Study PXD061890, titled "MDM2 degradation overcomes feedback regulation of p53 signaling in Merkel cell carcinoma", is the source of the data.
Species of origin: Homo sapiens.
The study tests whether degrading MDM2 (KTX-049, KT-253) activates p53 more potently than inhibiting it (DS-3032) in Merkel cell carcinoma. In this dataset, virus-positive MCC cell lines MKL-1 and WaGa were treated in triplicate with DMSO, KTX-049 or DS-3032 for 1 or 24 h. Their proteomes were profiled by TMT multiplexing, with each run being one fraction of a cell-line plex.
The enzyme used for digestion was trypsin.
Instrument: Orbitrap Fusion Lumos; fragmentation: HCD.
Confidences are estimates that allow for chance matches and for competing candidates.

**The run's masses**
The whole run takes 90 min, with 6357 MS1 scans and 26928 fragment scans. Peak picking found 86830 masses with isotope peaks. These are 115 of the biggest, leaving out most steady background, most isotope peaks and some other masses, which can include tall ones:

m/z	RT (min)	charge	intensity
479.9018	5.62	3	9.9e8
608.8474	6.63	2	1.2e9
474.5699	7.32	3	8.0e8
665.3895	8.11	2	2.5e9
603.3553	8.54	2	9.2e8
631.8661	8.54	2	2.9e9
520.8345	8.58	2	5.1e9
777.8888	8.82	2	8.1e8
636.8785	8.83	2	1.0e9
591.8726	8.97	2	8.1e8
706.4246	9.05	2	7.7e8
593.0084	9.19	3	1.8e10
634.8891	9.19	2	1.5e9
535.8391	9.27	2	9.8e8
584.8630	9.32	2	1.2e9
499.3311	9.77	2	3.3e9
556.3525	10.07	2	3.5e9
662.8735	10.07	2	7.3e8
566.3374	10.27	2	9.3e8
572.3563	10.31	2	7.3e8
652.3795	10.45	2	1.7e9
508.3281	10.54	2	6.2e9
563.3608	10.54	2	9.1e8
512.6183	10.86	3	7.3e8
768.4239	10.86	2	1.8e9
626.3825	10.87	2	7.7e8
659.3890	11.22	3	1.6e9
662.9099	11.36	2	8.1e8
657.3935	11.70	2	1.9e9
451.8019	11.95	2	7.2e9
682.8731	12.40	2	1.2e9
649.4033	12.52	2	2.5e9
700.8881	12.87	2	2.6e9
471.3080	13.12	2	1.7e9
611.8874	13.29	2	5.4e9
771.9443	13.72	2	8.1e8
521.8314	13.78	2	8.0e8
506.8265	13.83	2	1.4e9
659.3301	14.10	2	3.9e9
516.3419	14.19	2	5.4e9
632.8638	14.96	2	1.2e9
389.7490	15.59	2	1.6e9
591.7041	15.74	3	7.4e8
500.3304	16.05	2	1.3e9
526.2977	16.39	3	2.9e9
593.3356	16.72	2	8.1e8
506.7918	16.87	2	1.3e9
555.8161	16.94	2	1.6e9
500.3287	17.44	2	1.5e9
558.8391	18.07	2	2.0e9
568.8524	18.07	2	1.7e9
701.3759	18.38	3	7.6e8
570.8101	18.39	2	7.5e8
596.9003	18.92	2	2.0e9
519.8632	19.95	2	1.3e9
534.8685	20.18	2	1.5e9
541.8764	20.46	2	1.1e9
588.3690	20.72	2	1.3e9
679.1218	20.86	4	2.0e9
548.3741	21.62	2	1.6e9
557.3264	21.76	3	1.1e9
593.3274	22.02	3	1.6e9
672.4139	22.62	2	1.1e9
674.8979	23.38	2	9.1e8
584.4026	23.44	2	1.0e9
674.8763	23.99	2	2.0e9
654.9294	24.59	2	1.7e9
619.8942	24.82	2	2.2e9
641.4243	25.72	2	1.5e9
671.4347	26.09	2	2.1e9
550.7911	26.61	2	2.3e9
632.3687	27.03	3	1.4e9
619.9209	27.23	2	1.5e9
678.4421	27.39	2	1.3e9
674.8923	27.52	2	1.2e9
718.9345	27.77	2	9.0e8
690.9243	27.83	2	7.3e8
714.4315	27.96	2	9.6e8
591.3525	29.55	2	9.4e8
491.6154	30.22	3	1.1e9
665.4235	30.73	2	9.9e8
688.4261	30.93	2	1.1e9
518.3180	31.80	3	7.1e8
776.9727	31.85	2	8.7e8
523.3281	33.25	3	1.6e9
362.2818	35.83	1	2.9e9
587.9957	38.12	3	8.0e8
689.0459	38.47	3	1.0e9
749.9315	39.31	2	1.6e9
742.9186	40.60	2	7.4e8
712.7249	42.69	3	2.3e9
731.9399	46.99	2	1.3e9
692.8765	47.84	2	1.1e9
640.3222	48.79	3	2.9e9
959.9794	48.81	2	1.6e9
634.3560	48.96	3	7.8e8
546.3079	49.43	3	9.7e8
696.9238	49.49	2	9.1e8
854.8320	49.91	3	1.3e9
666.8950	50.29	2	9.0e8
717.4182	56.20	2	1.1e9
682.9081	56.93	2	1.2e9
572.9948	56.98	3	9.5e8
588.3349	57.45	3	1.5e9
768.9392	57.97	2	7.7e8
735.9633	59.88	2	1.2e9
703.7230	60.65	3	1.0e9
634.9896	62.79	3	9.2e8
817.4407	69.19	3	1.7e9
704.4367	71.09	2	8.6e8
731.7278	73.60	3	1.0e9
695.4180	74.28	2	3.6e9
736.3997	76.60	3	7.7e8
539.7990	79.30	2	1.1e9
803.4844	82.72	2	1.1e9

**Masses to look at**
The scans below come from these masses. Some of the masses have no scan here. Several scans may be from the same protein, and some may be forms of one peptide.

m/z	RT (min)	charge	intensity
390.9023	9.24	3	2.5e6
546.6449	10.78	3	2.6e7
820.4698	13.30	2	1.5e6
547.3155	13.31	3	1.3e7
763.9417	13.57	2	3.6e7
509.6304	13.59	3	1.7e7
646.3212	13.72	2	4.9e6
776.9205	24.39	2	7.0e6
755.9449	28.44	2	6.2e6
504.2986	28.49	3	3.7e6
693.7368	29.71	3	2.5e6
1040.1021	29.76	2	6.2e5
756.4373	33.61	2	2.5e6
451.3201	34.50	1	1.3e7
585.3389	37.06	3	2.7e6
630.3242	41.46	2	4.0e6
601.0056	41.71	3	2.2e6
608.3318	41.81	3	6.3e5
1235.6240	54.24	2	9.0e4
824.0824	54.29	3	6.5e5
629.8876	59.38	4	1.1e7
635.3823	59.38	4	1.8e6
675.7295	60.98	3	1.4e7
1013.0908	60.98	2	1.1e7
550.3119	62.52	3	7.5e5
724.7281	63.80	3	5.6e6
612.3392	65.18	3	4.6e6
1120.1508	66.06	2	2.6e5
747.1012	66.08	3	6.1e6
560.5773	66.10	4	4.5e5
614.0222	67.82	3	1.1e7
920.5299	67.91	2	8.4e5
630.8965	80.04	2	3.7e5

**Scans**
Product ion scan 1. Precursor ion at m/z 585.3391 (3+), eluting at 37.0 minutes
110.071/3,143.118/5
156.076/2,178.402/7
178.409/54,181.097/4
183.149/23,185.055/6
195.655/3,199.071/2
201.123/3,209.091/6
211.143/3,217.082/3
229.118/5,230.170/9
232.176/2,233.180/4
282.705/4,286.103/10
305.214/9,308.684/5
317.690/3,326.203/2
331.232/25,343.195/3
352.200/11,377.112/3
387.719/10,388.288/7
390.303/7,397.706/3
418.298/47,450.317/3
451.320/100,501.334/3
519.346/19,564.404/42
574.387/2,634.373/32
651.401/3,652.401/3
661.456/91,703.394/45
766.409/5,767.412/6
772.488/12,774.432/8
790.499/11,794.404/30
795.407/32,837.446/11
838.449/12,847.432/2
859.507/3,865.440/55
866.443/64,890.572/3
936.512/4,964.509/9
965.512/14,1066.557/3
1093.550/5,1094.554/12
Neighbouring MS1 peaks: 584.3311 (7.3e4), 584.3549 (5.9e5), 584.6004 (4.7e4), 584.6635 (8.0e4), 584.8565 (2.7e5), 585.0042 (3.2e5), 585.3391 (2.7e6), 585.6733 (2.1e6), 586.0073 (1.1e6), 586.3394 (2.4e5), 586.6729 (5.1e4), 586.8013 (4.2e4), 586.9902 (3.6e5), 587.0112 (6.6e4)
Top candidate: (tmtpro)-ITDC(cam)AVEPLK(tmtpro) (confident)
Protein: TRAF3-interacting protein 1 (TRAF3IP1, Q8TDR0)
Fragment annotation: {"y1": 451.32, "y3": 661.46, "b5": 865.44, "b1": 418.30, "y2": 564.40, "b3": 634.37, "b4": 794.40, "y3++": 331.23, "int(PL-CO)": 183.15, "b2": 519.35, "y4-H2O": 772.49, "y4": 790.50, "a5": 837.45, "whole tag": 305.21, "b6": 964.51, "a1": 390.30, "int(VE)": 229.12, "b7": 1093.55, "a4": 766.41, "y2++": 282.71, "a6": 936.51, "int(VE-CO)": 201.12, "int(PL)": 211.14, "b2-H2O": 501.33, "int(TDC(cam))": 377.11, "int(TD)": 217.08, "int(TD-H2O)": 199.07, "b5-H2O": 847.43}

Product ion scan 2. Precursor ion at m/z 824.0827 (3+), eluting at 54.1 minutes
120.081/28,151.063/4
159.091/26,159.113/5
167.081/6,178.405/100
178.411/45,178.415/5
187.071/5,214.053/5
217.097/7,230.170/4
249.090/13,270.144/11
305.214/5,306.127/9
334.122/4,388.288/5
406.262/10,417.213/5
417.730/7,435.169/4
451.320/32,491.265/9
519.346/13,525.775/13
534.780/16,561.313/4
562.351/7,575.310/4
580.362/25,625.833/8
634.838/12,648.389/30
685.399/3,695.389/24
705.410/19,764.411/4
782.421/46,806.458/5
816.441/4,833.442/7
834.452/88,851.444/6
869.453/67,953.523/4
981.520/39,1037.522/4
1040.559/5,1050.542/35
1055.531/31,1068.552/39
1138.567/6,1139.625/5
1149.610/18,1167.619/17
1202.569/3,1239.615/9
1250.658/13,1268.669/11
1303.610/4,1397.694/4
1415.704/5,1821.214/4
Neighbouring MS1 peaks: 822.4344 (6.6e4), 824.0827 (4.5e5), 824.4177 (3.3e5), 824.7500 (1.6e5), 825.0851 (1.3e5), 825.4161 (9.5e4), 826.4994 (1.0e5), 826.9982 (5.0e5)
Top candidate: (tmtpro)-TLEGEFSVTM(ox)WSSDEK(tmtpro) (confident)
Protein: Transcriptional repressor protein YY1 (YY1, P25490)
Fragment annotation: {"b5": 834.45, "y5": 869.45, "y4": 782.42, "b7": 1068.55, "b6": 981.52, "b7-H2O": 1050.54, "y1": 451.32, "y6": 1055.53, "b3": 648.39, "imm(F)": 120.08, "imm(W)": 159.09, "y2": 580.36, "y3": 695.39, "b4": 705.41, "b8-H2O": 1149.61, "b8": 1167.62, "b2": 519.35, "int(TM(ox))": 249.09, "b9-H2O": 1250.66, "b9": 1268.67, "b1": 406.26, "y8-CH4SO": 1239.62, "int(M(ox)W-CO)": 306.13, "y2-H2O": 562.35, "y7-CH4SO": 1138.57, "y5-H2O": 851.44, "b10": 1415.70, "a8": 1139.63, "whole tag": 305.21, "a7": 1040.56, "a5": 806.46, "int(EG)": 187.07, "y8": 1303.61, "int(TM(ox)W)": 435.17, "a6": 953.52, "y4-H2O": 764.41, "int(M(ox)W)": 334.12, "y6-H2O": 1037.52, "b5-H2O": 816.44, "b10-H2O": 1397.69, "y7": 1202.57}

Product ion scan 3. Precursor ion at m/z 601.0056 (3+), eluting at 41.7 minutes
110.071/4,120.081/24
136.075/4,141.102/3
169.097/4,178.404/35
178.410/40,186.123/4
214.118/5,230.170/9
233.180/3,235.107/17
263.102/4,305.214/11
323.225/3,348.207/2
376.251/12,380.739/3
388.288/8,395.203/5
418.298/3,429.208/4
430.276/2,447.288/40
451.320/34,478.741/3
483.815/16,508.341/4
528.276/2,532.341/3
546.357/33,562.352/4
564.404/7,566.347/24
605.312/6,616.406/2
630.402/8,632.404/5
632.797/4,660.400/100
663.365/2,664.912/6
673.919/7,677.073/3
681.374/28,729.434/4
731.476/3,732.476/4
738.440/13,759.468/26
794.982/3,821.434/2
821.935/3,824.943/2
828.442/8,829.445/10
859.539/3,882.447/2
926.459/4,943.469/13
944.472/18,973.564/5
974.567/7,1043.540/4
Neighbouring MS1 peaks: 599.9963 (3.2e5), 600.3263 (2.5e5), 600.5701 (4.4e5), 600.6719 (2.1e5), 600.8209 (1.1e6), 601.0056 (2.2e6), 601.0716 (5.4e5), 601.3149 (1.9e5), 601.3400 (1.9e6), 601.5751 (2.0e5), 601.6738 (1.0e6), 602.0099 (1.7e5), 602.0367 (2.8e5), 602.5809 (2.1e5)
Top candidate: (tmtpro)-AAVNVVDFDDK(tmtpro) (confident)
Protein: F-box/WD repeat-containing protein 1A (BTRC, Q9Y297) (or a close relative)
Fragment annotation: {"b4": 660.40, "b2": 447.29, "y1": 451.32, "b3": 546.36, "y3": 681.37, "b5": 759.47, "y2": 566.35, "imm(F)": 120.08, "int(DF-CO)": 235.11, "y5": 943.47, "b1": 376.25, "whole tag": 305.21, "y4": 828.44, "int(VN)": 214.12, "a4": 632.40, "b7": 973.56, "int(VN-CO)": 186.12, "int(DF)": 263.10, "a5": 731.48, "y3-H2O": 663.37}

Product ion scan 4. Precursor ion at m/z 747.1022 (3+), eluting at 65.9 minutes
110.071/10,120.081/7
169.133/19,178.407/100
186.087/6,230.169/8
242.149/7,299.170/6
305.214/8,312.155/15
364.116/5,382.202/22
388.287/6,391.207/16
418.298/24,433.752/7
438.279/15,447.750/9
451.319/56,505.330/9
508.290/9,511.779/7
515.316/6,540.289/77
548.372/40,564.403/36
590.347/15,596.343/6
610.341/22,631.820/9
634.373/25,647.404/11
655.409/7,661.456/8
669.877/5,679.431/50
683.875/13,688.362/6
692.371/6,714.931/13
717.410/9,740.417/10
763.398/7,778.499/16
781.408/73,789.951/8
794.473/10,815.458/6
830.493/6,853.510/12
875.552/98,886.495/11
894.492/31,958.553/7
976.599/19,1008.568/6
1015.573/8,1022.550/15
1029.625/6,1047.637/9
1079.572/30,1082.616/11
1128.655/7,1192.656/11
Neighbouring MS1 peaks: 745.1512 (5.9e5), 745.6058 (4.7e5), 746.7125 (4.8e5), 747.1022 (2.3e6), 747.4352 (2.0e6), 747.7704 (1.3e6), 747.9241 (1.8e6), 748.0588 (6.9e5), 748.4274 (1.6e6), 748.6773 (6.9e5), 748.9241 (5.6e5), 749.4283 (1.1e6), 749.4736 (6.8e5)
Top candidate: (tmtpro)-ISEM(ox)IQGLATPVDLK(tmtpro) (confident)
Protein: Integrator complex subunit 7 (INTS7, Q9NVH2)
Fragment annotation: {"y5": 875.55, "b4": 781.41, "y1": 451.32, "y3": 679.43, "y2": 564.40, "b5": 894.49, "b7": 1079.57, "b3": 634.37, "b1": 418.30, "y6": 976.60, "y4": 778.50, "y5++": 438.28, "b6": 1022.55, "int(PVD)": 312.16, "b8": 1192.66, "y7": 1047.64, "b2": 505.33, "b4-CH4SO": 717.41, "b7-CH4SO": 1015.57, "whole tag": 305.21, "b4-H2O": 763.40, "int(IQ)": 242.15, "b6-CH4SO": 958.55, "b8-CH4SO": 1128.66, "y7-H2O": 1029.63, "int(IQG)": 299.17, "b5-CH4SO": 830.49, "y7-H2O++": 515.32, "int(QG)": 186.09, "int(SEM(ox))": 364.12}
Probable second peptide in the scan: (tmtpro)-DVAPQAPVHFLVIPK(tmtpro) (3+), giving y2 548.37, b3 590.35, y3 661.46, b5 815.46, b6 886.50, b8 1082.62

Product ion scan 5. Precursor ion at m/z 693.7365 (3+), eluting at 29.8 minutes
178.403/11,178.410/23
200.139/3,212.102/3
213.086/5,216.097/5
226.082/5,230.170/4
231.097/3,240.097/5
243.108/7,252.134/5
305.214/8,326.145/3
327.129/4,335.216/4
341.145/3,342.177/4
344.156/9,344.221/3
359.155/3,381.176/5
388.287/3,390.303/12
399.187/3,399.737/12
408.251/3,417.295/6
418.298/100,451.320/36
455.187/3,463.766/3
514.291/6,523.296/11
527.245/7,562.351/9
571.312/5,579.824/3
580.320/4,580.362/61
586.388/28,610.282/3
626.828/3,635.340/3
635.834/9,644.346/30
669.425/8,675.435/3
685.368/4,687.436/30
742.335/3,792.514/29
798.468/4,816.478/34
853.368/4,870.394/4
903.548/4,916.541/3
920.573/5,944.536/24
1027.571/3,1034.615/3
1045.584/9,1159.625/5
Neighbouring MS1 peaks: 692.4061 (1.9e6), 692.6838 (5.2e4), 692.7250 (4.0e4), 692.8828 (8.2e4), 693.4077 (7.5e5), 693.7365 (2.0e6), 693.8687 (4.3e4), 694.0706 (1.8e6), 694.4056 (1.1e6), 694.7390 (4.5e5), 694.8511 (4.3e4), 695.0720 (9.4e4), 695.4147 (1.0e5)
Top candidate: (tmtpro)-IPATEQTNQVIEK(tmtpro) (confident)
Protein: Endoplasmic reticulum junction formation protein lunapark (LNPK, Q9C0E8)
Fragment annotation: {"b1": 418.30, "y2": 580.36, "y1": 451.32, "b5": 816.48, "b4": 687.44, "y4": 792.51, "b3": 586.39, "b6": 944.54, "a1": 390.30, "int(QTN)": 344.16, "b7": 1045.58, "y2-H2O": 562.35, "b4-H2O": 669.43, "whole tag": 305.21, "int(NQ)": 243.11, "int(PATEQ)": 527.25, "y5": 920.57, "b8": 1159.63, "int(TE-H2O)": 213.09, "int(TN)": 216.10, "y5-NH3": 903.55, "int(NQV)": 342.18, "b5-H2O": 798.47, "y6": 1034.62, "a6": 916.54, "int(QTN-H2O)": 326.15, "int(TEQ)": 359.16, "int(PATE)": 399.19, "b7-H2O": 1027.57, "int(TEQ-H2O)": 341.15, "int(TE)": 231.10, "y3-H2O": 675.44}

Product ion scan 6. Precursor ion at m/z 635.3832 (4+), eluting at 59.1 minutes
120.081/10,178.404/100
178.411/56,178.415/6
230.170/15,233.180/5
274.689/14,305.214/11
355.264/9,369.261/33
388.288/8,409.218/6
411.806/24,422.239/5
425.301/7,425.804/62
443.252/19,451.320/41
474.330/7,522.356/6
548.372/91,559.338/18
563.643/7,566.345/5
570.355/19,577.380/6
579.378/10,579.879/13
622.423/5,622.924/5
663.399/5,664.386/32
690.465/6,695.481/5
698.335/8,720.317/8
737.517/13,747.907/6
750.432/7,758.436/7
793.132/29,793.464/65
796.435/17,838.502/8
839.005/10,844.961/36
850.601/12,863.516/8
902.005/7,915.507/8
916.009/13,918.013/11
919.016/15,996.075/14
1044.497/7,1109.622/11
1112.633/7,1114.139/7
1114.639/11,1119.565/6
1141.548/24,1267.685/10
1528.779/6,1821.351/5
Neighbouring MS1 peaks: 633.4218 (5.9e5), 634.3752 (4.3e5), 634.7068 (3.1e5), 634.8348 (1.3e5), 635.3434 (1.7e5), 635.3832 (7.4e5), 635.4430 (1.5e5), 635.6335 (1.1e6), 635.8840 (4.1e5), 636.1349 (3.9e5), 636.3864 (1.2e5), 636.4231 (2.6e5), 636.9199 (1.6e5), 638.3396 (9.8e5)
Top candidate: (tmtpro)-K(tmtpro)LPPGGIPGIDLSDPK(tmtpro) with a sodium ion in place of a proton (+21.982 Da); the site is not settled (possible); or (tmtpro)-K(tmtpro)LPPGGLPGIDLSDPK(tmtpro) with a sodium ion in place of a proton (+21.982 Da); the site is not settled (possible)
I/L variants: identical fragment masses.
Protein: Transcriptional repressor protein YY1 (YY1, P25490) (or a close relative)
Fragment annotation under the best match: {"y2": 548.37, "b2++": 425.80, "y1": 451.32, "y14++": 844.96, "b1++": 369.26, "y13++": 796.44, "b14++": 996.08, "y2++": 274.69, "b6++": 579.88, "b1": 737.52, "b2": 850.60, "whole tag": 305.21, "y9": 1267.69, "b11++ 13C": 839.01, "b11++": 838.50, "y5": 863.52, "b3++": 474.33, "y4": 750.43, "y12++": 747.91, "y3": 663.40, "int(PPGGI)": 422.24}

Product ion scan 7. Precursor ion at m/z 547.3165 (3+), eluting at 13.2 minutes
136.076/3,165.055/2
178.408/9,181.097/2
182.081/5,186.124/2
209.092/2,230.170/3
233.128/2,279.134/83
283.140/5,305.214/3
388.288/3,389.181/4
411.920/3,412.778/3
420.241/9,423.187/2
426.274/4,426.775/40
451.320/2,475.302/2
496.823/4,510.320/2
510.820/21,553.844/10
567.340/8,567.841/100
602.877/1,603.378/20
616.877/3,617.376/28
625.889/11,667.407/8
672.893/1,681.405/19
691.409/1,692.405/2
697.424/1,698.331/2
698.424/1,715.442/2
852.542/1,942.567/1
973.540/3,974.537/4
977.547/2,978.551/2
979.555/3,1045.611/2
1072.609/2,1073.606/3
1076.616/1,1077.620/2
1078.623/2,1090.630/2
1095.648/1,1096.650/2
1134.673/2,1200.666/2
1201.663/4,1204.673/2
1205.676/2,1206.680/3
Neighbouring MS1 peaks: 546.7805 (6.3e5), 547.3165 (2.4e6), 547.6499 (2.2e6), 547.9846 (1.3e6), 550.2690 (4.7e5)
Top candidate: (tmtpro)-DK(tmtpro)PANVQPY (confident)
Protein: Cytoplasmic FMR1-interacting protein 2 (CYFIP2, Q96F07)
Fragment annotation: {"b5++": 567.84, "y2": 279.13, "b2++": 426.78, "b6++": 617.38, "b4++": 510.82, "b7++": 681.41, "b1": 420.24, "int(PAN)": 283.14, "y1": 182.08, "y3-H2O": 389.18, "whole tag": 305.21, "imm(Y)": 136.08, "int(K(tmtpro)PAN)": 715.44, "b3++": 475.30, "b5": 1134.67, "b2": 852.54, "b7-NH3++": 672.89}

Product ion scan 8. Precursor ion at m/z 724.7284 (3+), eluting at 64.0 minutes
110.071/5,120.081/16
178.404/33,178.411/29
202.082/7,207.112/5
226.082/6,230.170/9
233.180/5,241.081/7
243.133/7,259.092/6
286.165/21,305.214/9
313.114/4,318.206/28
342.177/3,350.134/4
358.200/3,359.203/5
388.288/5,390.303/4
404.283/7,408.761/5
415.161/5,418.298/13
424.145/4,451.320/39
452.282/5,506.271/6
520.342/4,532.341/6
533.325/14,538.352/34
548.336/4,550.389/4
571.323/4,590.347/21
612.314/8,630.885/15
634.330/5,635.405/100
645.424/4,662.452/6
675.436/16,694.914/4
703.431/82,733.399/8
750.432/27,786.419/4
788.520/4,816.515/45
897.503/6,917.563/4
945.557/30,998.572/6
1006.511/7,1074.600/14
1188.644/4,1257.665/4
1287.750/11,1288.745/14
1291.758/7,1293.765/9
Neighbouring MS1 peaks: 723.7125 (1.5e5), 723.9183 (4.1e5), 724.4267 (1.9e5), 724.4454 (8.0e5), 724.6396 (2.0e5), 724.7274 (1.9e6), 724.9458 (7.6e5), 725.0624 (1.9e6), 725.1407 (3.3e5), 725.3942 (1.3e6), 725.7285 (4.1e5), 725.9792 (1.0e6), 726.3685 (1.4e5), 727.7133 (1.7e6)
Top candidate: (tmtpro)-LDGLLEENSFDPSK(tmtpro) (confident)
Protein: Centromere protein R (ITGB3BP, Q13352)
Fragment annotation: {"y3": 635.41, "b4": 703.43, "b5": 816.52, "y1": 451.32, "y2": 538.35, "b6": 945.56, "y3++": 318.21, "y4": 750.43, "b3": 590.35, "a4": 675.44, "imm(F)": 120.08, "b7": 1074.60, "b2": 533.33, "b1": 418.30, "whole tag": 305.21, "y4-NH3": 733.40, "int(EE-H2O)": 241.08, "int(LE)": 243.13, "int(NS)": 202.08, "y5": 897.50, "int(EE)": 259.09, "b9-H2O": 1257.67, "b8": 1188.64, "int(SFD)": 350.13, "a6": 917.56, "y2-H2O": 520.34, "a5": 788.52, "a1": 390.30}

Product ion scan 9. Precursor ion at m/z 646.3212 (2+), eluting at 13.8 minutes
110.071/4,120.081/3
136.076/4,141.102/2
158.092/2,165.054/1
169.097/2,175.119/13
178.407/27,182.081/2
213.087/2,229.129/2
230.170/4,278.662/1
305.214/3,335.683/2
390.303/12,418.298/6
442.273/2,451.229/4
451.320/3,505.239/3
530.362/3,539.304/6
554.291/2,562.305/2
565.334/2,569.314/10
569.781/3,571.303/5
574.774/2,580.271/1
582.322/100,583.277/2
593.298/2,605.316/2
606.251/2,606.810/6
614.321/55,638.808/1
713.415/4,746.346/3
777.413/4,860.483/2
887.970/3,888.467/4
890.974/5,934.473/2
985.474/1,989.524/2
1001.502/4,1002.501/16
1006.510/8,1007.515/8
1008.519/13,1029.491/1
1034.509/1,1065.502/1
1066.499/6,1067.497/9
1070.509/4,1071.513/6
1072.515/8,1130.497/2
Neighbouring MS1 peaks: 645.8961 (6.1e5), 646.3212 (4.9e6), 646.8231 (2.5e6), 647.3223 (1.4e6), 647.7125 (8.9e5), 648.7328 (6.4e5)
Top candidate: (tmtpro)-IM(ox)M(ox)EFER (probable)
Protein: Charged multivesicular body protein 2a (CHMP2A, O43633)
Fragment annotation: {"parent-CH4SO++": 614.32, "y1": 175.12, "a1": 390.30, "b1": 418.30, "y3": 451.23, "b4-CH4SO": 777.41, "whole tag": 305.21, "imm(F)": 120.08, "y1-NH3": 158.09, "b2": 565.33, "y4": 580.27}

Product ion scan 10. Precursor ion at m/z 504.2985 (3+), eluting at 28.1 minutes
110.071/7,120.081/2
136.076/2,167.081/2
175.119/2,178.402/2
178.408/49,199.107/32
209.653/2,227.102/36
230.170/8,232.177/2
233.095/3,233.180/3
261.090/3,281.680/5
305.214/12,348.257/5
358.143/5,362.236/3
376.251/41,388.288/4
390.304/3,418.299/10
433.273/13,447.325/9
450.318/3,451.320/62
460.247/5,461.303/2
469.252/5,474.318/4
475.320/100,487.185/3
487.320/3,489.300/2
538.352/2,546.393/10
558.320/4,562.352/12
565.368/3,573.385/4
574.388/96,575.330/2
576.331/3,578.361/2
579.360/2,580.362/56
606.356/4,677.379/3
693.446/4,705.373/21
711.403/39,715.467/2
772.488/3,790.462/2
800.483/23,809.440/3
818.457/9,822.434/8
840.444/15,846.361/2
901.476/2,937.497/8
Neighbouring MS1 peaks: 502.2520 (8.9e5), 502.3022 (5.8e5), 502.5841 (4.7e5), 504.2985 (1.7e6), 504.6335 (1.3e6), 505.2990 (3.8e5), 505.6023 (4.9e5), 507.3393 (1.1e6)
Top candidate: (tmtpro)-AVVPEMEK(tmtpro) (confident)
Protein: Dehydrogenase/reductase SDR family member 4 (DHRS4, Q9BTZ2) (or a close relative)
Fragment annotation: {"b2": 475.32, "b3": 574.39, "y1": 451.32, "y2": 580.36, "b1": 376.25, "y3": 711.40, "int(PE)": 227.10, "int(PE-CO)": 199.11, "b5": 800.48, "y4": 840.44, "whole tag": 305.21, "y2-H2O": 562.35, "a3": 546.39, "a2": 447.33, "y5": 937.50, "y4-H2O": 822.43, "y5++": 469.25, "y5-H2O++": 460.25, "int(PEM)": 358.14, "a1": 348.26, "y2-H2O++": 281.68, "a5": 772.49, "int(EM)": 261.09, "int(EM-CO)": 233.10, "int(PEME)": 487.19}

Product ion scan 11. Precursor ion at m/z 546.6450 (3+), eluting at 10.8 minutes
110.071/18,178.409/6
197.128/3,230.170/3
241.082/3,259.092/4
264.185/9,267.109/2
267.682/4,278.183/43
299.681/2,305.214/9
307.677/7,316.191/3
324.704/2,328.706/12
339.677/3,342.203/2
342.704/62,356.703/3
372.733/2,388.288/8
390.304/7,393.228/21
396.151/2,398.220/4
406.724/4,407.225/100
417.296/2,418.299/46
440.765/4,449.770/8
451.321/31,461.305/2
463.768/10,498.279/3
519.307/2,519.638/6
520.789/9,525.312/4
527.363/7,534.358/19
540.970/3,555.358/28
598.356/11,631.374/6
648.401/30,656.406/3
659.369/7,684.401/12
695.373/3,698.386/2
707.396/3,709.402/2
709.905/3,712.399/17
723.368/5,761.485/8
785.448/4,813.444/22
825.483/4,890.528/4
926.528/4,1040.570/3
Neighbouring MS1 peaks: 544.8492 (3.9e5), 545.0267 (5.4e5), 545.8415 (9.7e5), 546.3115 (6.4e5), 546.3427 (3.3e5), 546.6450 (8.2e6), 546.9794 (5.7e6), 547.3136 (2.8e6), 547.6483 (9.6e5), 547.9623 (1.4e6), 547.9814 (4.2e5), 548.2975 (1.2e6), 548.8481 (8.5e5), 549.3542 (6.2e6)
Top candidate: (tmtpro)-LHEEINM(ox)K(tmtpro) (confident)
Protein: Golgin subfamily B member 1 (GOLGB1, Q14789)
Fragment annotation: {"b4++": 407.23, "b3++": 342.70, "b1": 418.30, "b2++": 278.18, "y1": 451.32, "y3-CH4SO": 648.40, "b2": 555.36, "b4": 813.44, "y2-CH4SO": 534.36, "imm(H)": 110.07, "y3": 712.40, "b3": 684.40, "y2": 598.36, "b5++": 463.77, "whole tag": 305.21, "b6++": 520.79, "y4-CH4SO": 761.49, "a2": 527.36, "a1": 390.30, "b4-H2O++": 398.22, "a4": 785.45, "y2-CH4SO++": 267.68, "b5": 926.53, "parent-CH4SO+++": 525.31, "y4": 825.48, "int(EE)": 259.09, "y5-CH4SO": 890.53, "y3-NH3": 695.37, "parent-NH3+++": 540.97, "y3++": 356.70, "a3": 656.41, "int(EE-H2O)": 241.08, "b6": 1040.57, "int(HE)": 267.11, "int(HEE)": 396.15, "y2++": 299.68, "y3-CH4SO++": 324.70}

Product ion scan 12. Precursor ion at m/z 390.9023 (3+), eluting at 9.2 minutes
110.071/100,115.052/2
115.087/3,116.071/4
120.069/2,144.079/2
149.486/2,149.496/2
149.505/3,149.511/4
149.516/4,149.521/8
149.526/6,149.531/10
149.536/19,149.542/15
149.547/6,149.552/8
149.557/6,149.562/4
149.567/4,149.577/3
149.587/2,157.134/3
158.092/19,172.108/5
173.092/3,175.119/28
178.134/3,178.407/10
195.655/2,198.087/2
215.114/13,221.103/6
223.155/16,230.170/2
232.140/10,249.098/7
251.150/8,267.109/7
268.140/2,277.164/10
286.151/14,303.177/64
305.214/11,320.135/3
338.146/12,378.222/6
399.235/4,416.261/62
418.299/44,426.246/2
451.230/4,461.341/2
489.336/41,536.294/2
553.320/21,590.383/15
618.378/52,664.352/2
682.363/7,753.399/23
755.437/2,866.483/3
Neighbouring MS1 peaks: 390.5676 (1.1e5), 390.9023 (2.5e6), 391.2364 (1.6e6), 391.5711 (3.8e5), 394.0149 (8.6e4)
Top candidate: (tmtpro)-IAEHIAGR (confident)
Protein: Trimethylguanosine synthase (TGS1, Q96RS0)
Fragment annotation: {"imm(H)": 110.07, "y3": 303.18, "y4": 416.26, "b3": 618.38, "b1": 418.30, "b2": 489.34, "y1": 175.12, "y7": 753.40, "y5": 553.32, "y1-NH3": 158.09, "int(HI-CO)": 223.16, "a3": 590.38, "y3-NH3": 286.15, "y2-NH3": 215.11, "int(AEH)": 338.15, "whole tag": 305.21, "y5++": 277.16, "y2": 232.14, "int(HI)": 251.15, "y6": 682.36, "int(EH)": 267.11, "int(EH-H2O)": 249.10, "b4++": 378.22, "y4-NH3": 399.24, "int(AEHI)": 451.23, "int(AEH-H2O)": 320.14, "a2": 461.34, "y5-NH3": 536.29, "y6-H2O": 664.35, "b4": 755.44}

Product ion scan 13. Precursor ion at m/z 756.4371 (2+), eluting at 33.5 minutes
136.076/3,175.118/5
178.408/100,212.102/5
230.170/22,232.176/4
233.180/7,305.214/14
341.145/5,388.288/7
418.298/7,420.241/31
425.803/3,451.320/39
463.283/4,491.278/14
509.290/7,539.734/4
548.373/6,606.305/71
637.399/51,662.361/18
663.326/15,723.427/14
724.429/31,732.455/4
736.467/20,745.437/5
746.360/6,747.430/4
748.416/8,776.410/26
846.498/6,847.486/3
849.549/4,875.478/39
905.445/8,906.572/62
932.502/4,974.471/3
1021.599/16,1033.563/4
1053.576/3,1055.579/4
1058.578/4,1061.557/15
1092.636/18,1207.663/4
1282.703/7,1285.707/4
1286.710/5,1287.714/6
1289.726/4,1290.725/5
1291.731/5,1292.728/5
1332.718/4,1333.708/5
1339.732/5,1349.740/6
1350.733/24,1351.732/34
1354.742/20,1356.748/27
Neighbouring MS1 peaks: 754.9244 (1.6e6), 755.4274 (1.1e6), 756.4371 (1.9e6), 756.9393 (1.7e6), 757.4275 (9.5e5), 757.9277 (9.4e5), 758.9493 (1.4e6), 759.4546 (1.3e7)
Top candidate: (tmtpro)-DAN(deam)GIVWK(tmtpro) (confident)
Protein: Integrator complex subunit 7 (INTS7, Q9NVH2)
Fragment annotation: {"b3": 606.31, "y5": 906.57, "y2": 637.40, "y1": 451.32, "b6": 875.48, "b1": 420.24, "b5": 776.41, "y3": 736.47, "y7": 1092.64, "y6": 1021.60, "b4": 663.33, "b7": 1061.56, "whole tag": 305.21, "b2": 491.28, "a5": 748.42, "parent-H2O++": 747.43, "y4": 849.55, "a7": 1033.56, "a2": 463.28, "a6": 847.49}

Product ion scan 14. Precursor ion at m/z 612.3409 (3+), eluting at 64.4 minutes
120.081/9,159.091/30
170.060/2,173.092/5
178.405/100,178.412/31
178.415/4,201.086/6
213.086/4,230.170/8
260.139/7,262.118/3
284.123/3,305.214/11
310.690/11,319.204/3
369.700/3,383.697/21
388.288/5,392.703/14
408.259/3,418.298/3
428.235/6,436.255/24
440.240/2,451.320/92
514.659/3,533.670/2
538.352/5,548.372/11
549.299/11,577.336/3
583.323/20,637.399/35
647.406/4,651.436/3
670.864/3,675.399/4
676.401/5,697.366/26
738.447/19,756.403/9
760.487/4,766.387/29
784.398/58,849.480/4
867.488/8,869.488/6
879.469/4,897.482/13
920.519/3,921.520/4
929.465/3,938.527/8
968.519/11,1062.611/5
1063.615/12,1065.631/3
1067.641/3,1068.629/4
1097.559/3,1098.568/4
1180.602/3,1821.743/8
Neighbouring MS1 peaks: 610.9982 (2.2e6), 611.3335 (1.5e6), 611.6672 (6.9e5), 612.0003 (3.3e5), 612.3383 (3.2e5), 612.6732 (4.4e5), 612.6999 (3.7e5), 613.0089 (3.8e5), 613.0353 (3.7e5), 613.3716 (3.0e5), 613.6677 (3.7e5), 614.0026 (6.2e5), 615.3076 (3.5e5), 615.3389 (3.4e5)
Top candidate: (tmtpro)-MFNSIAETWK(tmtpro) (confident)
Protein: Protein FAN (NSMAF, Q92636)
Fragment annotation: {"y1": 451.32, "b4": 784.40, "y2": 637.40, "imm(W)": 159.09, "b4-H2O": 766.39, "b3": 697.37, "b1": 436.26, "b2": 583.32, "y3": 738.45, "b5": 897.48, "y2-NH3++": 310.69, "b6": 968.52, "whole tag": 305.21, "imm(F)": 120.08, "a4": 756.40, "y5": 938.53, "y4": 867.49, "a5": 869.49, "int(AE)": 201.09, "int(AE-CO)": 173.09, "y4-H2O": 849.48, "y5-H2O 13C": 921.52, "b5-H2O": 879.47, "y5-H2O": 920.52, "int(FN)": 262.12, "a1": 408.26, "b8-H2O": 1180.60, "y2++": 319.20, "b7": 1097.56}

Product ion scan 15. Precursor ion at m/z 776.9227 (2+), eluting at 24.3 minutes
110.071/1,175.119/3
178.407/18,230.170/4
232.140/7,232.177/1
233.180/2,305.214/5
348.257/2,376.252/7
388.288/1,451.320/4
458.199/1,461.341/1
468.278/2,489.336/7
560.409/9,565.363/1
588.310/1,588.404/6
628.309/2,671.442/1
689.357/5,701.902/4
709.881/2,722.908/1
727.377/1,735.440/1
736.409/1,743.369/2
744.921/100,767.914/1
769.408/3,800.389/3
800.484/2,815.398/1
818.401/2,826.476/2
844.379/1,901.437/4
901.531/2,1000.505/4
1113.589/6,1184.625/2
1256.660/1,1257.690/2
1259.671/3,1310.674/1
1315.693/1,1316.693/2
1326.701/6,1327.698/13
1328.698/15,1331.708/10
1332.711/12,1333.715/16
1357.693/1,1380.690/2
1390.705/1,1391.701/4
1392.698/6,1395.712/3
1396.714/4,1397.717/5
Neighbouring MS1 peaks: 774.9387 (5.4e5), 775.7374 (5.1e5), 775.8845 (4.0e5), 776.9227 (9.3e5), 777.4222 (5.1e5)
Top candidate: (tmtpro)-ALVM(ox)ETLNEGR (confident)
Protein: RUS family member 1 (RUSF1, Q96GQ5)
Fragment annotation: {"parent-CH4SO++": 744.92, "a3": 560.41, "y2": 232.14, "b1": 376.25, "b2": 489.34, "b3": 588.40, "y10-CH4SO": 1113.59, "y6": 689.36, "whole tag": 305.21, "y9-CH4SO": 1000.51, "y8-CH4SO": 901.44, "y1": 175.12, "y7-H2O": 800.39, "y7": 818.40, "b5-CH4SO": 800.48, "a1": 348.26, "b6-CH4SO": 901.53, "a2": 461.34, "y5": 588.31, "parent-H2O++": 767.91, "y4-NH3": 458.20, "b4": 735.44, "b4-CH4SO": 671.44}

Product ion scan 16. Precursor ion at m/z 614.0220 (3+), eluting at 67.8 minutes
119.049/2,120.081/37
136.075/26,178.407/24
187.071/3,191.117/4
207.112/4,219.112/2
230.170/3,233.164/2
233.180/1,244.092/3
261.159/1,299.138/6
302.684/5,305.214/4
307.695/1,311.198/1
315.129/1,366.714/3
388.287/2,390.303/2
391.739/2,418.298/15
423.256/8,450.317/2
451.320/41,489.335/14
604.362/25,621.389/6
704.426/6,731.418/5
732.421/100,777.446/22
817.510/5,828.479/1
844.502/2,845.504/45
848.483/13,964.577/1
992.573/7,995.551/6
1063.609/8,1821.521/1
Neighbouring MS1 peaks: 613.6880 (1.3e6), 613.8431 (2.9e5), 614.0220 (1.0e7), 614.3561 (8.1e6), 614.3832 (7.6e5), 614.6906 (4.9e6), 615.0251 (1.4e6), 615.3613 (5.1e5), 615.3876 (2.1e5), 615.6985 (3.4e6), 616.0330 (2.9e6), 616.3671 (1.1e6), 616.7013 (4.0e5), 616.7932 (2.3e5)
Top candidate: (tmtpro)-LADQIFAYYK(tmtpro) (confident)
Protein: Cytoplasmic FMR1-interacting protein 2 (CYFIP2, Q96F07) (or a close relative)
Fragment annotation: {"b4": 732.42, "b5": 845.50, "y1": 451.32, "imm(F)": 120.08, "imm(Y)": 136.08, "b3": 604.36, "y3": 777.45, "b1": 418.30, "b2": 489.34, "y4": 848.48, "b7": 1063.61, "b6": 992.57, "a4": 704.43, "y5": 995.55, "a5": 817.51, "int(FA-CO)": 191.12, "whole tag": 305.21, "int(DQ)": 244.09, "int(AD)": 187.07, "a1": 390.30, "int(FA)": 219.11, "int(IF-CO)": 233.16, "b5-NH3": 828.48, "y2++": 307.70, "int(ADQ)": 315.13, "int(IF)": 261.16, "a6": 964.58}

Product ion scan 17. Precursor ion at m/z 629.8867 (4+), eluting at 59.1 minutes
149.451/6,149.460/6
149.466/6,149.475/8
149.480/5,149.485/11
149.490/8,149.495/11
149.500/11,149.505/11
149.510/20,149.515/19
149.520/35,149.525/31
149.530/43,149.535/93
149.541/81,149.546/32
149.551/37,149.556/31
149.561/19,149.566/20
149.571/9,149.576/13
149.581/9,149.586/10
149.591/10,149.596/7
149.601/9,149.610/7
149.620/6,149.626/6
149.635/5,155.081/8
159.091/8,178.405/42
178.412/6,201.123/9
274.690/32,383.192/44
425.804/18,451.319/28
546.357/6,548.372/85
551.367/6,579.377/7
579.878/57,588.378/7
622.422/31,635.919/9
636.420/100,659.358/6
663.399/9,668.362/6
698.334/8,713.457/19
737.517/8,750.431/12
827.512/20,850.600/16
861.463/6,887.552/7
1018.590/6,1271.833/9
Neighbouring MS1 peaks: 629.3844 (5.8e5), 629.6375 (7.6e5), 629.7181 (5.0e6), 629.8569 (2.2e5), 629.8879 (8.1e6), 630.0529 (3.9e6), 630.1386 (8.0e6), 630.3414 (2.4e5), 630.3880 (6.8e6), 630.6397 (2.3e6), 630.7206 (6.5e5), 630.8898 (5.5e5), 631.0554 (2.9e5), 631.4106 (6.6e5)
Top candidate: (tmtpro)-K(tmtpro)LPPGGIPGIDLSDPK(tmtpro) (likely); or (tmtpro)-K(tmtpro)LPPGGLPGIDLSDPK(tmtpro) (unlikely)
I/L variants: identical fragment masses.
Protein: Transcriptional repressor protein YY1 (YY1, P25490) (or a close relative)
Fragment annotation under the best match: {"b7++": 636.42, "y2": 548.37, "b6++": 579.88, "int(PGID)": 383.19, "y2++": 274.69, "y1": 451.32, "b11++": 827.51, "b9++": 713.46, "b2++": 425.80, "b2": 850.60, "y4": 750.43, "b7": 1271.83, "y3": 663.40, "b1": 737.52, "b5++": 551.37}

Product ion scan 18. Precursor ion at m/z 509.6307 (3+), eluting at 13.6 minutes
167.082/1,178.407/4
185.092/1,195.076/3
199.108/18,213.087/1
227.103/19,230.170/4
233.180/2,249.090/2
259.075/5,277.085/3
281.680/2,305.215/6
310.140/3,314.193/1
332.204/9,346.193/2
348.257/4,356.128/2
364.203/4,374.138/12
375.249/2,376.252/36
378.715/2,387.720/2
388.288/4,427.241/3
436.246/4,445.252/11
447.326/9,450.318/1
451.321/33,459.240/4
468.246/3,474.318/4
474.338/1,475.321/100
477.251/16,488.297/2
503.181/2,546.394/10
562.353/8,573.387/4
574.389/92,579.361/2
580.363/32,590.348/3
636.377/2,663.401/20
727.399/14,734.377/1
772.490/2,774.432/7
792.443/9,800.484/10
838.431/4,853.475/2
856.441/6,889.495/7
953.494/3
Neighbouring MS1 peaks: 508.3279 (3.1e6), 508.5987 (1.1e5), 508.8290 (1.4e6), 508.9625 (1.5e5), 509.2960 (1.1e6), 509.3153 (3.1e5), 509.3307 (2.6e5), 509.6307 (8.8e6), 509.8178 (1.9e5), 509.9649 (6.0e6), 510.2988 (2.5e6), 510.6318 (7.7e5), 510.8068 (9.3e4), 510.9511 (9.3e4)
Compared with scan 10, the neutral mass is about 16.00 Da heavier. The peaks in common include that scan's b1, b2, b3, b5, y1 and y2. Shifted by that mass, divided by the ion's charge: scan 10's y3 to 727.40, y4 to 856.44, y5 to 953.49, y5++ to 477.25.
Top candidate: (tmtpro)-AVVPEM(ox)EK(tmtpro) (confident)
Protein: Dehydrogenase/reductase SDR family member 4 (DHRS4, Q9BTZ2) (or a close relative)
Fragment annotation: {"b2": 475.32, "b3": 574.39, "b1": 376.25, "y1": 451.32, "y2": 580.36, "y3-CH4SO": 663.40, "int(PE)": 227.10, "int(PE-CO)": 199.11, "y5++": 477.25, "y3": 727.40, "int(PEM(ox))": 374.14, "y5-CH4SO++": 445.25, "a3": 546.39, "b5": 800.48, "y4-CH4SO": 792.44, "a2": 447.33, "y3-CH4SO++": 332.20, "y2-H2O": 562.35, "y5-CH4SO": 889.50, "y4": 856.44, "whole tag": 305.22, "int(EM(ox)-H2O)": 259.08, "y3++": 364.20, "a1": 348.26, "y4-H2O": 838.43, "y5-H2O++": 468.25, "int(EM(ox))": 277.09, "y5": 953.49, "int(PEM(ox)E)": 503.18, "int(PEM(ox)-H2O)": 356.13, "parent-CH4SO+++": 488.30, "y2-H2O++": 281.68, "int(EM(ox)-CO)": 249.09, "a5": 772.49}

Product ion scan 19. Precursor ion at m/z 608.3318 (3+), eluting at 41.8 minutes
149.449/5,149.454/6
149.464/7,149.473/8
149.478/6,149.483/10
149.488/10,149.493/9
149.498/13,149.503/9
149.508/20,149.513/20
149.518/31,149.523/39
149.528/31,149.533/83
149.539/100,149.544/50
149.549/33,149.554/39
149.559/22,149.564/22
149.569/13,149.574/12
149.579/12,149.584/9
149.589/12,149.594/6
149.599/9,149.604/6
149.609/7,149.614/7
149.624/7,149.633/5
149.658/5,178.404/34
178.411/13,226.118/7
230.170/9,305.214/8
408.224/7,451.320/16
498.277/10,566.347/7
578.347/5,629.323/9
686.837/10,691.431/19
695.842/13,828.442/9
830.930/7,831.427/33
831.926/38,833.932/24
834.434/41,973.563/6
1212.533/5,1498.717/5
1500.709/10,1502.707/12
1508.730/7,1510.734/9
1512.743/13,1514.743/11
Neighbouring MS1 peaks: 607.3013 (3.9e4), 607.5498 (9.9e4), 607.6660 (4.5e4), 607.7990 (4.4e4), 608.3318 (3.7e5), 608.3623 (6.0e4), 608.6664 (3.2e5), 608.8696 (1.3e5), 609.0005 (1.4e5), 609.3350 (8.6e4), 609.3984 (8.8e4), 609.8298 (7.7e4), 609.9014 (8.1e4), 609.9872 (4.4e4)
Top candidate: (tmtpro)-AAVNVVDFDDK(tmtpro) plus a sodium ion in place of a proton (+21.982 Da), site not determined (unlikely)
Protein: F-box/WD repeat-containing protein 1A (BTRC, Q9Y297) (or a close relative), if the peptide is right
Fragment annotation: {"y1": 451.32, "y4": 828.44, "whole tag": 305.21, "y2": 566.35}

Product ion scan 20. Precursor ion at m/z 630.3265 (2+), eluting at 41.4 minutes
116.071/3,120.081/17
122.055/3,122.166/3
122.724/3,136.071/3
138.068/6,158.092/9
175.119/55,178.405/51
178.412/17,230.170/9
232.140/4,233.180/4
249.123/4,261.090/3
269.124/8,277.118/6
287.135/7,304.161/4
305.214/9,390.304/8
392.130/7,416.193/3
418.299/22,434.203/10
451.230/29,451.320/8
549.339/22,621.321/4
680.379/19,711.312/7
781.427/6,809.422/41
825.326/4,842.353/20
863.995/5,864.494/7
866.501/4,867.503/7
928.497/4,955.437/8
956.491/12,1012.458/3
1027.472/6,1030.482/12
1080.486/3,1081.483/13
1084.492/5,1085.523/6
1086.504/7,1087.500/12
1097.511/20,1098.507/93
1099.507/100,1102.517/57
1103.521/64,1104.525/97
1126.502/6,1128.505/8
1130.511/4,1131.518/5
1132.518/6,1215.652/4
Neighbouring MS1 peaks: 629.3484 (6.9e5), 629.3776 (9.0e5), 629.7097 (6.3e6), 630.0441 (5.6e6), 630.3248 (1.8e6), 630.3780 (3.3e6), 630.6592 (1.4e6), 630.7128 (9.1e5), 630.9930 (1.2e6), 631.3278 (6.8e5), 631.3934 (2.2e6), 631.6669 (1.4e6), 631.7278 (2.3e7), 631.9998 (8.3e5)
Relative to scan 9, the neutral mass is about 31.99 Da lighter. The peaks in common include scan 9's b1, y1 and y3.
Top candidate: (tmtpro)-IMMEFER (confident)
Protein: Charged multivesicular body protein 2a (CHMP2A, O43633)
Fragment annotation: {"y1": 175.12, "b4": 809.42, "y3": 451.23, "b2": 549.34, "b1": 418.30, "y6": 842.35, "b3": 680.38, "imm(F)": 120.08, "b5": 956.49, "y3-NH3": 434.20, "whole tag": 305.21, "y1-NH3": 158.09, "a1": 390.30, "int(MME)": 392.13, "y5": 711.31, "y2-NH3": 287.14, "a4": 781.43, "b6": 1085.52, "y2": 304.16, "y6-NH3": 825.33, "parent-H2O++": 621.32, "a5": 928.50}

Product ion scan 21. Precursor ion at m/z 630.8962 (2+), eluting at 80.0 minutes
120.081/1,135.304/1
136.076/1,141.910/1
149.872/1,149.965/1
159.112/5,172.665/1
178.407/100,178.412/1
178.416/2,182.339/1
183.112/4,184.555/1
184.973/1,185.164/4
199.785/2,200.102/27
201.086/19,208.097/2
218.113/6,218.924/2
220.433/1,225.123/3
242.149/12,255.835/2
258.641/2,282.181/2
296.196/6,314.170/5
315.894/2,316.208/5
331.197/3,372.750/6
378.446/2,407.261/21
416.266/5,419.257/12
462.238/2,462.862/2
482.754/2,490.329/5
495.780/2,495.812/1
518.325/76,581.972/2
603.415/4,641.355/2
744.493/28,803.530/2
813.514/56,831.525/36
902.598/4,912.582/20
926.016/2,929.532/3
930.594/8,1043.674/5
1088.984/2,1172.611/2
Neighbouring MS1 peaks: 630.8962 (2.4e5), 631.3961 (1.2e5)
Top candidate: (tmtpro)-NVLISVLQA (confident)
Protein: Cytoplasmic FMR1-interacting protein 2 (CYFIP2, Q96F07)
Fragment annotation: {"b2": 518.33, "b5-H2O": 813.51, "b5": 831.53, "b4": 744.49, "y2-H2O": 200.10, "b6-H2O": 912.58, "y2-NH3": 201.09, "b1": 419.26, "int(LQ)": 242.15, "b6": 930.59, "y2": 218.11, "a2": 490.33, "b7": 1043.67, "y3-NH3": 314.17, "a6": 902.60, "a3": 603.42, "y3": 331.20, "a5": 803.53}

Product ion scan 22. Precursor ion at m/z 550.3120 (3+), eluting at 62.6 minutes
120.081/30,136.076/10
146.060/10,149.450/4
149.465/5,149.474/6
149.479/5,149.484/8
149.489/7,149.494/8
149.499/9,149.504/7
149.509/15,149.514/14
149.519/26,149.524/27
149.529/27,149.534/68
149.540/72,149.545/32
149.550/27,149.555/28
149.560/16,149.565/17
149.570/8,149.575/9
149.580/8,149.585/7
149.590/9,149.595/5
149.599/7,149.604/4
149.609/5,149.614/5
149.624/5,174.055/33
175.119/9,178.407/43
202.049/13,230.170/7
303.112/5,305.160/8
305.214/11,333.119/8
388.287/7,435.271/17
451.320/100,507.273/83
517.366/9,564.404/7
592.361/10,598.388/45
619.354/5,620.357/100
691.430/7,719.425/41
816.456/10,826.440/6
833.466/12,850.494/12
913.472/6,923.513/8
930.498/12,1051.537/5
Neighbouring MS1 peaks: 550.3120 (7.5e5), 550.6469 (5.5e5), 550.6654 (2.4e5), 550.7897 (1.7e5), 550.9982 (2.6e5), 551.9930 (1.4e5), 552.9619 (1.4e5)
Top candidate: none found

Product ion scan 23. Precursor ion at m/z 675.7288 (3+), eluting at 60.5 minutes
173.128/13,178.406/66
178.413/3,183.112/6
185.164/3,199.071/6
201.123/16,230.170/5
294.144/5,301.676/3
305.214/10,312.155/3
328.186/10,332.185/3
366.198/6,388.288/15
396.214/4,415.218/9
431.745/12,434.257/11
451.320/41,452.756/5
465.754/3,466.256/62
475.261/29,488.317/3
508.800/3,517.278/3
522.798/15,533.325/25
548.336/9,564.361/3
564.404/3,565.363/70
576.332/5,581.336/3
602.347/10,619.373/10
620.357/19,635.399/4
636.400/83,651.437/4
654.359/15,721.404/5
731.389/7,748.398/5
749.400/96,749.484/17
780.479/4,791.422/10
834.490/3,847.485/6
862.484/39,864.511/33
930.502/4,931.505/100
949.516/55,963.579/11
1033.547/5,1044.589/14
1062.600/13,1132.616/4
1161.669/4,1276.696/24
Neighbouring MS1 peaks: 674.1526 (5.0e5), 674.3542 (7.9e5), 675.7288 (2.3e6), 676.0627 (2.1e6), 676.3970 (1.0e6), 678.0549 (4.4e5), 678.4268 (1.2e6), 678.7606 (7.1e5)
Top candidate: (tmtpro)-EVSEISIVDIANK(tmtpro) (confident)
Protein: Golgin subfamily B member 1 (GOLGB1, Q14789)
Fragment annotation: {"b6-H2O": 931.51, "b4": 749.40, "y3": 636.40, "y2": 565.36, "b6": 949.52, "y1": 451.32, "b5": 862.48, "y5": 864.51, "b2": 533.33, "b9": 1276.70, "b3": 620.36, "y4": 749.48, "int(IS)": 201.12, "b7-H2O": 1044.59, "int(IS-CO)": 173.13, "b7": 1062.60, "y6": 963.58, "b1": 434.26, "int(IVD)": 328.19, "y3-NH3": 619.37, "whole tag": 305.21, "b3-H2O": 602.35, "y2-NH3": 548.34, "int(SIVD)": 415.22, "b4-H2O": 731.39, "y5-NH3": 847.49, "int(IS-H2O)": 183.11, "a4": 721.40, "b8": 1161.67, "a5": 834.49}

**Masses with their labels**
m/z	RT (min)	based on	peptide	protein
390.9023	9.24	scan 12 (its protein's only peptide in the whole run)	(tmtpro)-IAEHIAGR	TGS1 (rests on one peptide)
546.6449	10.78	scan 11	(tmtpro)-LHEEINM(ox)K(tmtpro)	GOLGB1
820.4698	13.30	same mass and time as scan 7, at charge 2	(tmtpro)-DK(tmtpro)PANVQPY	CYFIP2
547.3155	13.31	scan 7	(tmtpro)-DK(tmtpro)PANVQPY	CYFIP2
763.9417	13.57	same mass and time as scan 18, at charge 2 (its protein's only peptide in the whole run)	(tmtpro)-AVVPEM(ox)EK(tmtpro)	DHRS4 (or a close relative) (rests on one peptide)
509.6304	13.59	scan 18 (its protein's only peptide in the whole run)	(tmtpro)-AVVPEM(ox)EK(tmtpro)	DHRS4 (or a close relative) (rests on one peptide)
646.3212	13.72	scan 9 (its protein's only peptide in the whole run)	(tmtpro)-IM(ox)M(ox)EFER	CHMP2A (rests on one peptide)
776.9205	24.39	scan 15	(tmtpro)-ALVM(ox)ETLNEGR	RUSF1
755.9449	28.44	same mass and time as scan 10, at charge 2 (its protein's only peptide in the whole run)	(tmtpro)-AVVPEMEK(tmtpro)	DHRS4 (or a close relative) (rests on one peptide)
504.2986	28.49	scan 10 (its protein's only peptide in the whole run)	(tmtpro)-AVVPEMEK(tmtpro)	DHRS4 (or a close relative) (rests on one peptide)
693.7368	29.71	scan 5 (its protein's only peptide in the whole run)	(tmtpro)-IPATEQTNQVIEK(tmtpro)	LNPK (rests on one peptide)
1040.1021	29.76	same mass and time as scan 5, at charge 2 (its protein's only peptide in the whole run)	(tmtpro)-IPATEQTNQVIEK(tmtpro)	LNPK (rests on one peptide)
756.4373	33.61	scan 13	(tmtpro)-DAN(deam)GIVWK(tmtpro)	INTS7
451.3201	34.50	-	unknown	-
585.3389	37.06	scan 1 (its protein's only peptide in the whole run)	(tmtpro)-ITDC(cam)AVEPLK(tmtpro)	TRAF3IP1 (rests on one peptide)
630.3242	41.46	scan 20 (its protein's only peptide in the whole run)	(tmtpro)-IMMEFER	CHMP2A (rests on one peptide)
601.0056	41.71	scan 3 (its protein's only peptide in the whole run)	(tmtpro)-AAVNVVDFDDK(tmtpro)	BTRC (or a close relative) (rests on one peptide)
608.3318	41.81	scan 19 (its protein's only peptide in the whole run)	(tmtpro)-AAVNVVDFDDK(tmtpro), carrying a sodium ion in place of a proton (+21.982 Da) at an undetermined site (only a guess)	BTRC (or a close relative), if the peptide is right (rests on one peptide)
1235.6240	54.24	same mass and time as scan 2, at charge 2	(tmtpro)-TLEGEFSVTM(ox)WSSDEK(tmtpro)	YY1
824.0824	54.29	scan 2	(tmtpro)-TLEGEFSVTM(ox)WSSDEK(tmtpro)	YY1
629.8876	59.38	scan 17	(tmtpro)-K(tmtpro)LPPGGIPGIDLSDPK(tmtpro) (I or L uncertain)	YY1 (or a close relative)
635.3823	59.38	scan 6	(tmtpro)-K(tmtpro)LPPGGIPGIDLSDPK(tmtpro), carrying a sodium ion in place of a proton (+21.982 Da) at an undetermined site (I or L uncertain)	YY1 (or a close relative)
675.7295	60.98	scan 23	(tmtpro)-EVSEISIVDIANK(tmtpro)	GOLGB1
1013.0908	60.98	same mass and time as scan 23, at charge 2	(tmtpro)-EVSEISIVDIANK(tmtpro)	GOLGB1
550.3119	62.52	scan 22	unknown	-
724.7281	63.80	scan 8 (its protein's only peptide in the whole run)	(tmtpro)-LDGLLEENSFDPSK(tmtpro)	ITGB3BP (rests on one peptide)
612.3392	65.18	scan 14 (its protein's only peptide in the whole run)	(tmtpro)-MFNSIAETWK(tmtpro)	NSMAF (rests on one peptide)
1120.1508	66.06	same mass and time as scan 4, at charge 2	(tmtpro)-ISEM(ox)IQGLATPVDLK(tmtpro)	INTS7
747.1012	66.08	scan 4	(tmtpro)-ISEM(ox)IQGLATPVDLK(tmtpro)	INTS7
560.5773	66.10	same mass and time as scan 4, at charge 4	(tmtpro)-ISEM(ox)IQGLATPVDLK(tmtpro)	INTS7
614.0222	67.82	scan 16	(tmtpro)-LADQIFAYYK(tmtpro)	CYFIP2 (or a close relative)
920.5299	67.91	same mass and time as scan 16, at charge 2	(tmtpro)-LADQIFAYYK(tmtpro)	CYFIP2 (or a close relative)
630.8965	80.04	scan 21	(tmtpro)-NVLISVLQA	CYFIP2

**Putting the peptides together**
- Scans 2, 6 and 17: 2 peptides of Transcriptional repressor protein YY1 (YY1, P25490). These scans cover residues 214-229 and 259-274 of its 414 residues. 1 of the peptides could also come from a close relative.
- Scans 4 and 13: 2 peptides of Integrator complex subunit 7 (INTS7, Q9NVH2). These scans cover residues 180-194 and 912-919 of its 962 residues.
- Scans 7, 16 and 21: 3 peptides of Cytoplasmic FMR1-interacting protein 2 (CYFIP2, Q96F07). These scans cover residues 504-512, 730-739 and 902-910 of its 1278 residues. 1 of the peptides could also come from a close relative.
- Scans 11 and 23: 2 peptides of Golgin subfamily B member 1 (GOLGB1, Q14789). These scans cover residues 523-535 and 2373-2380 of its 3259 residues.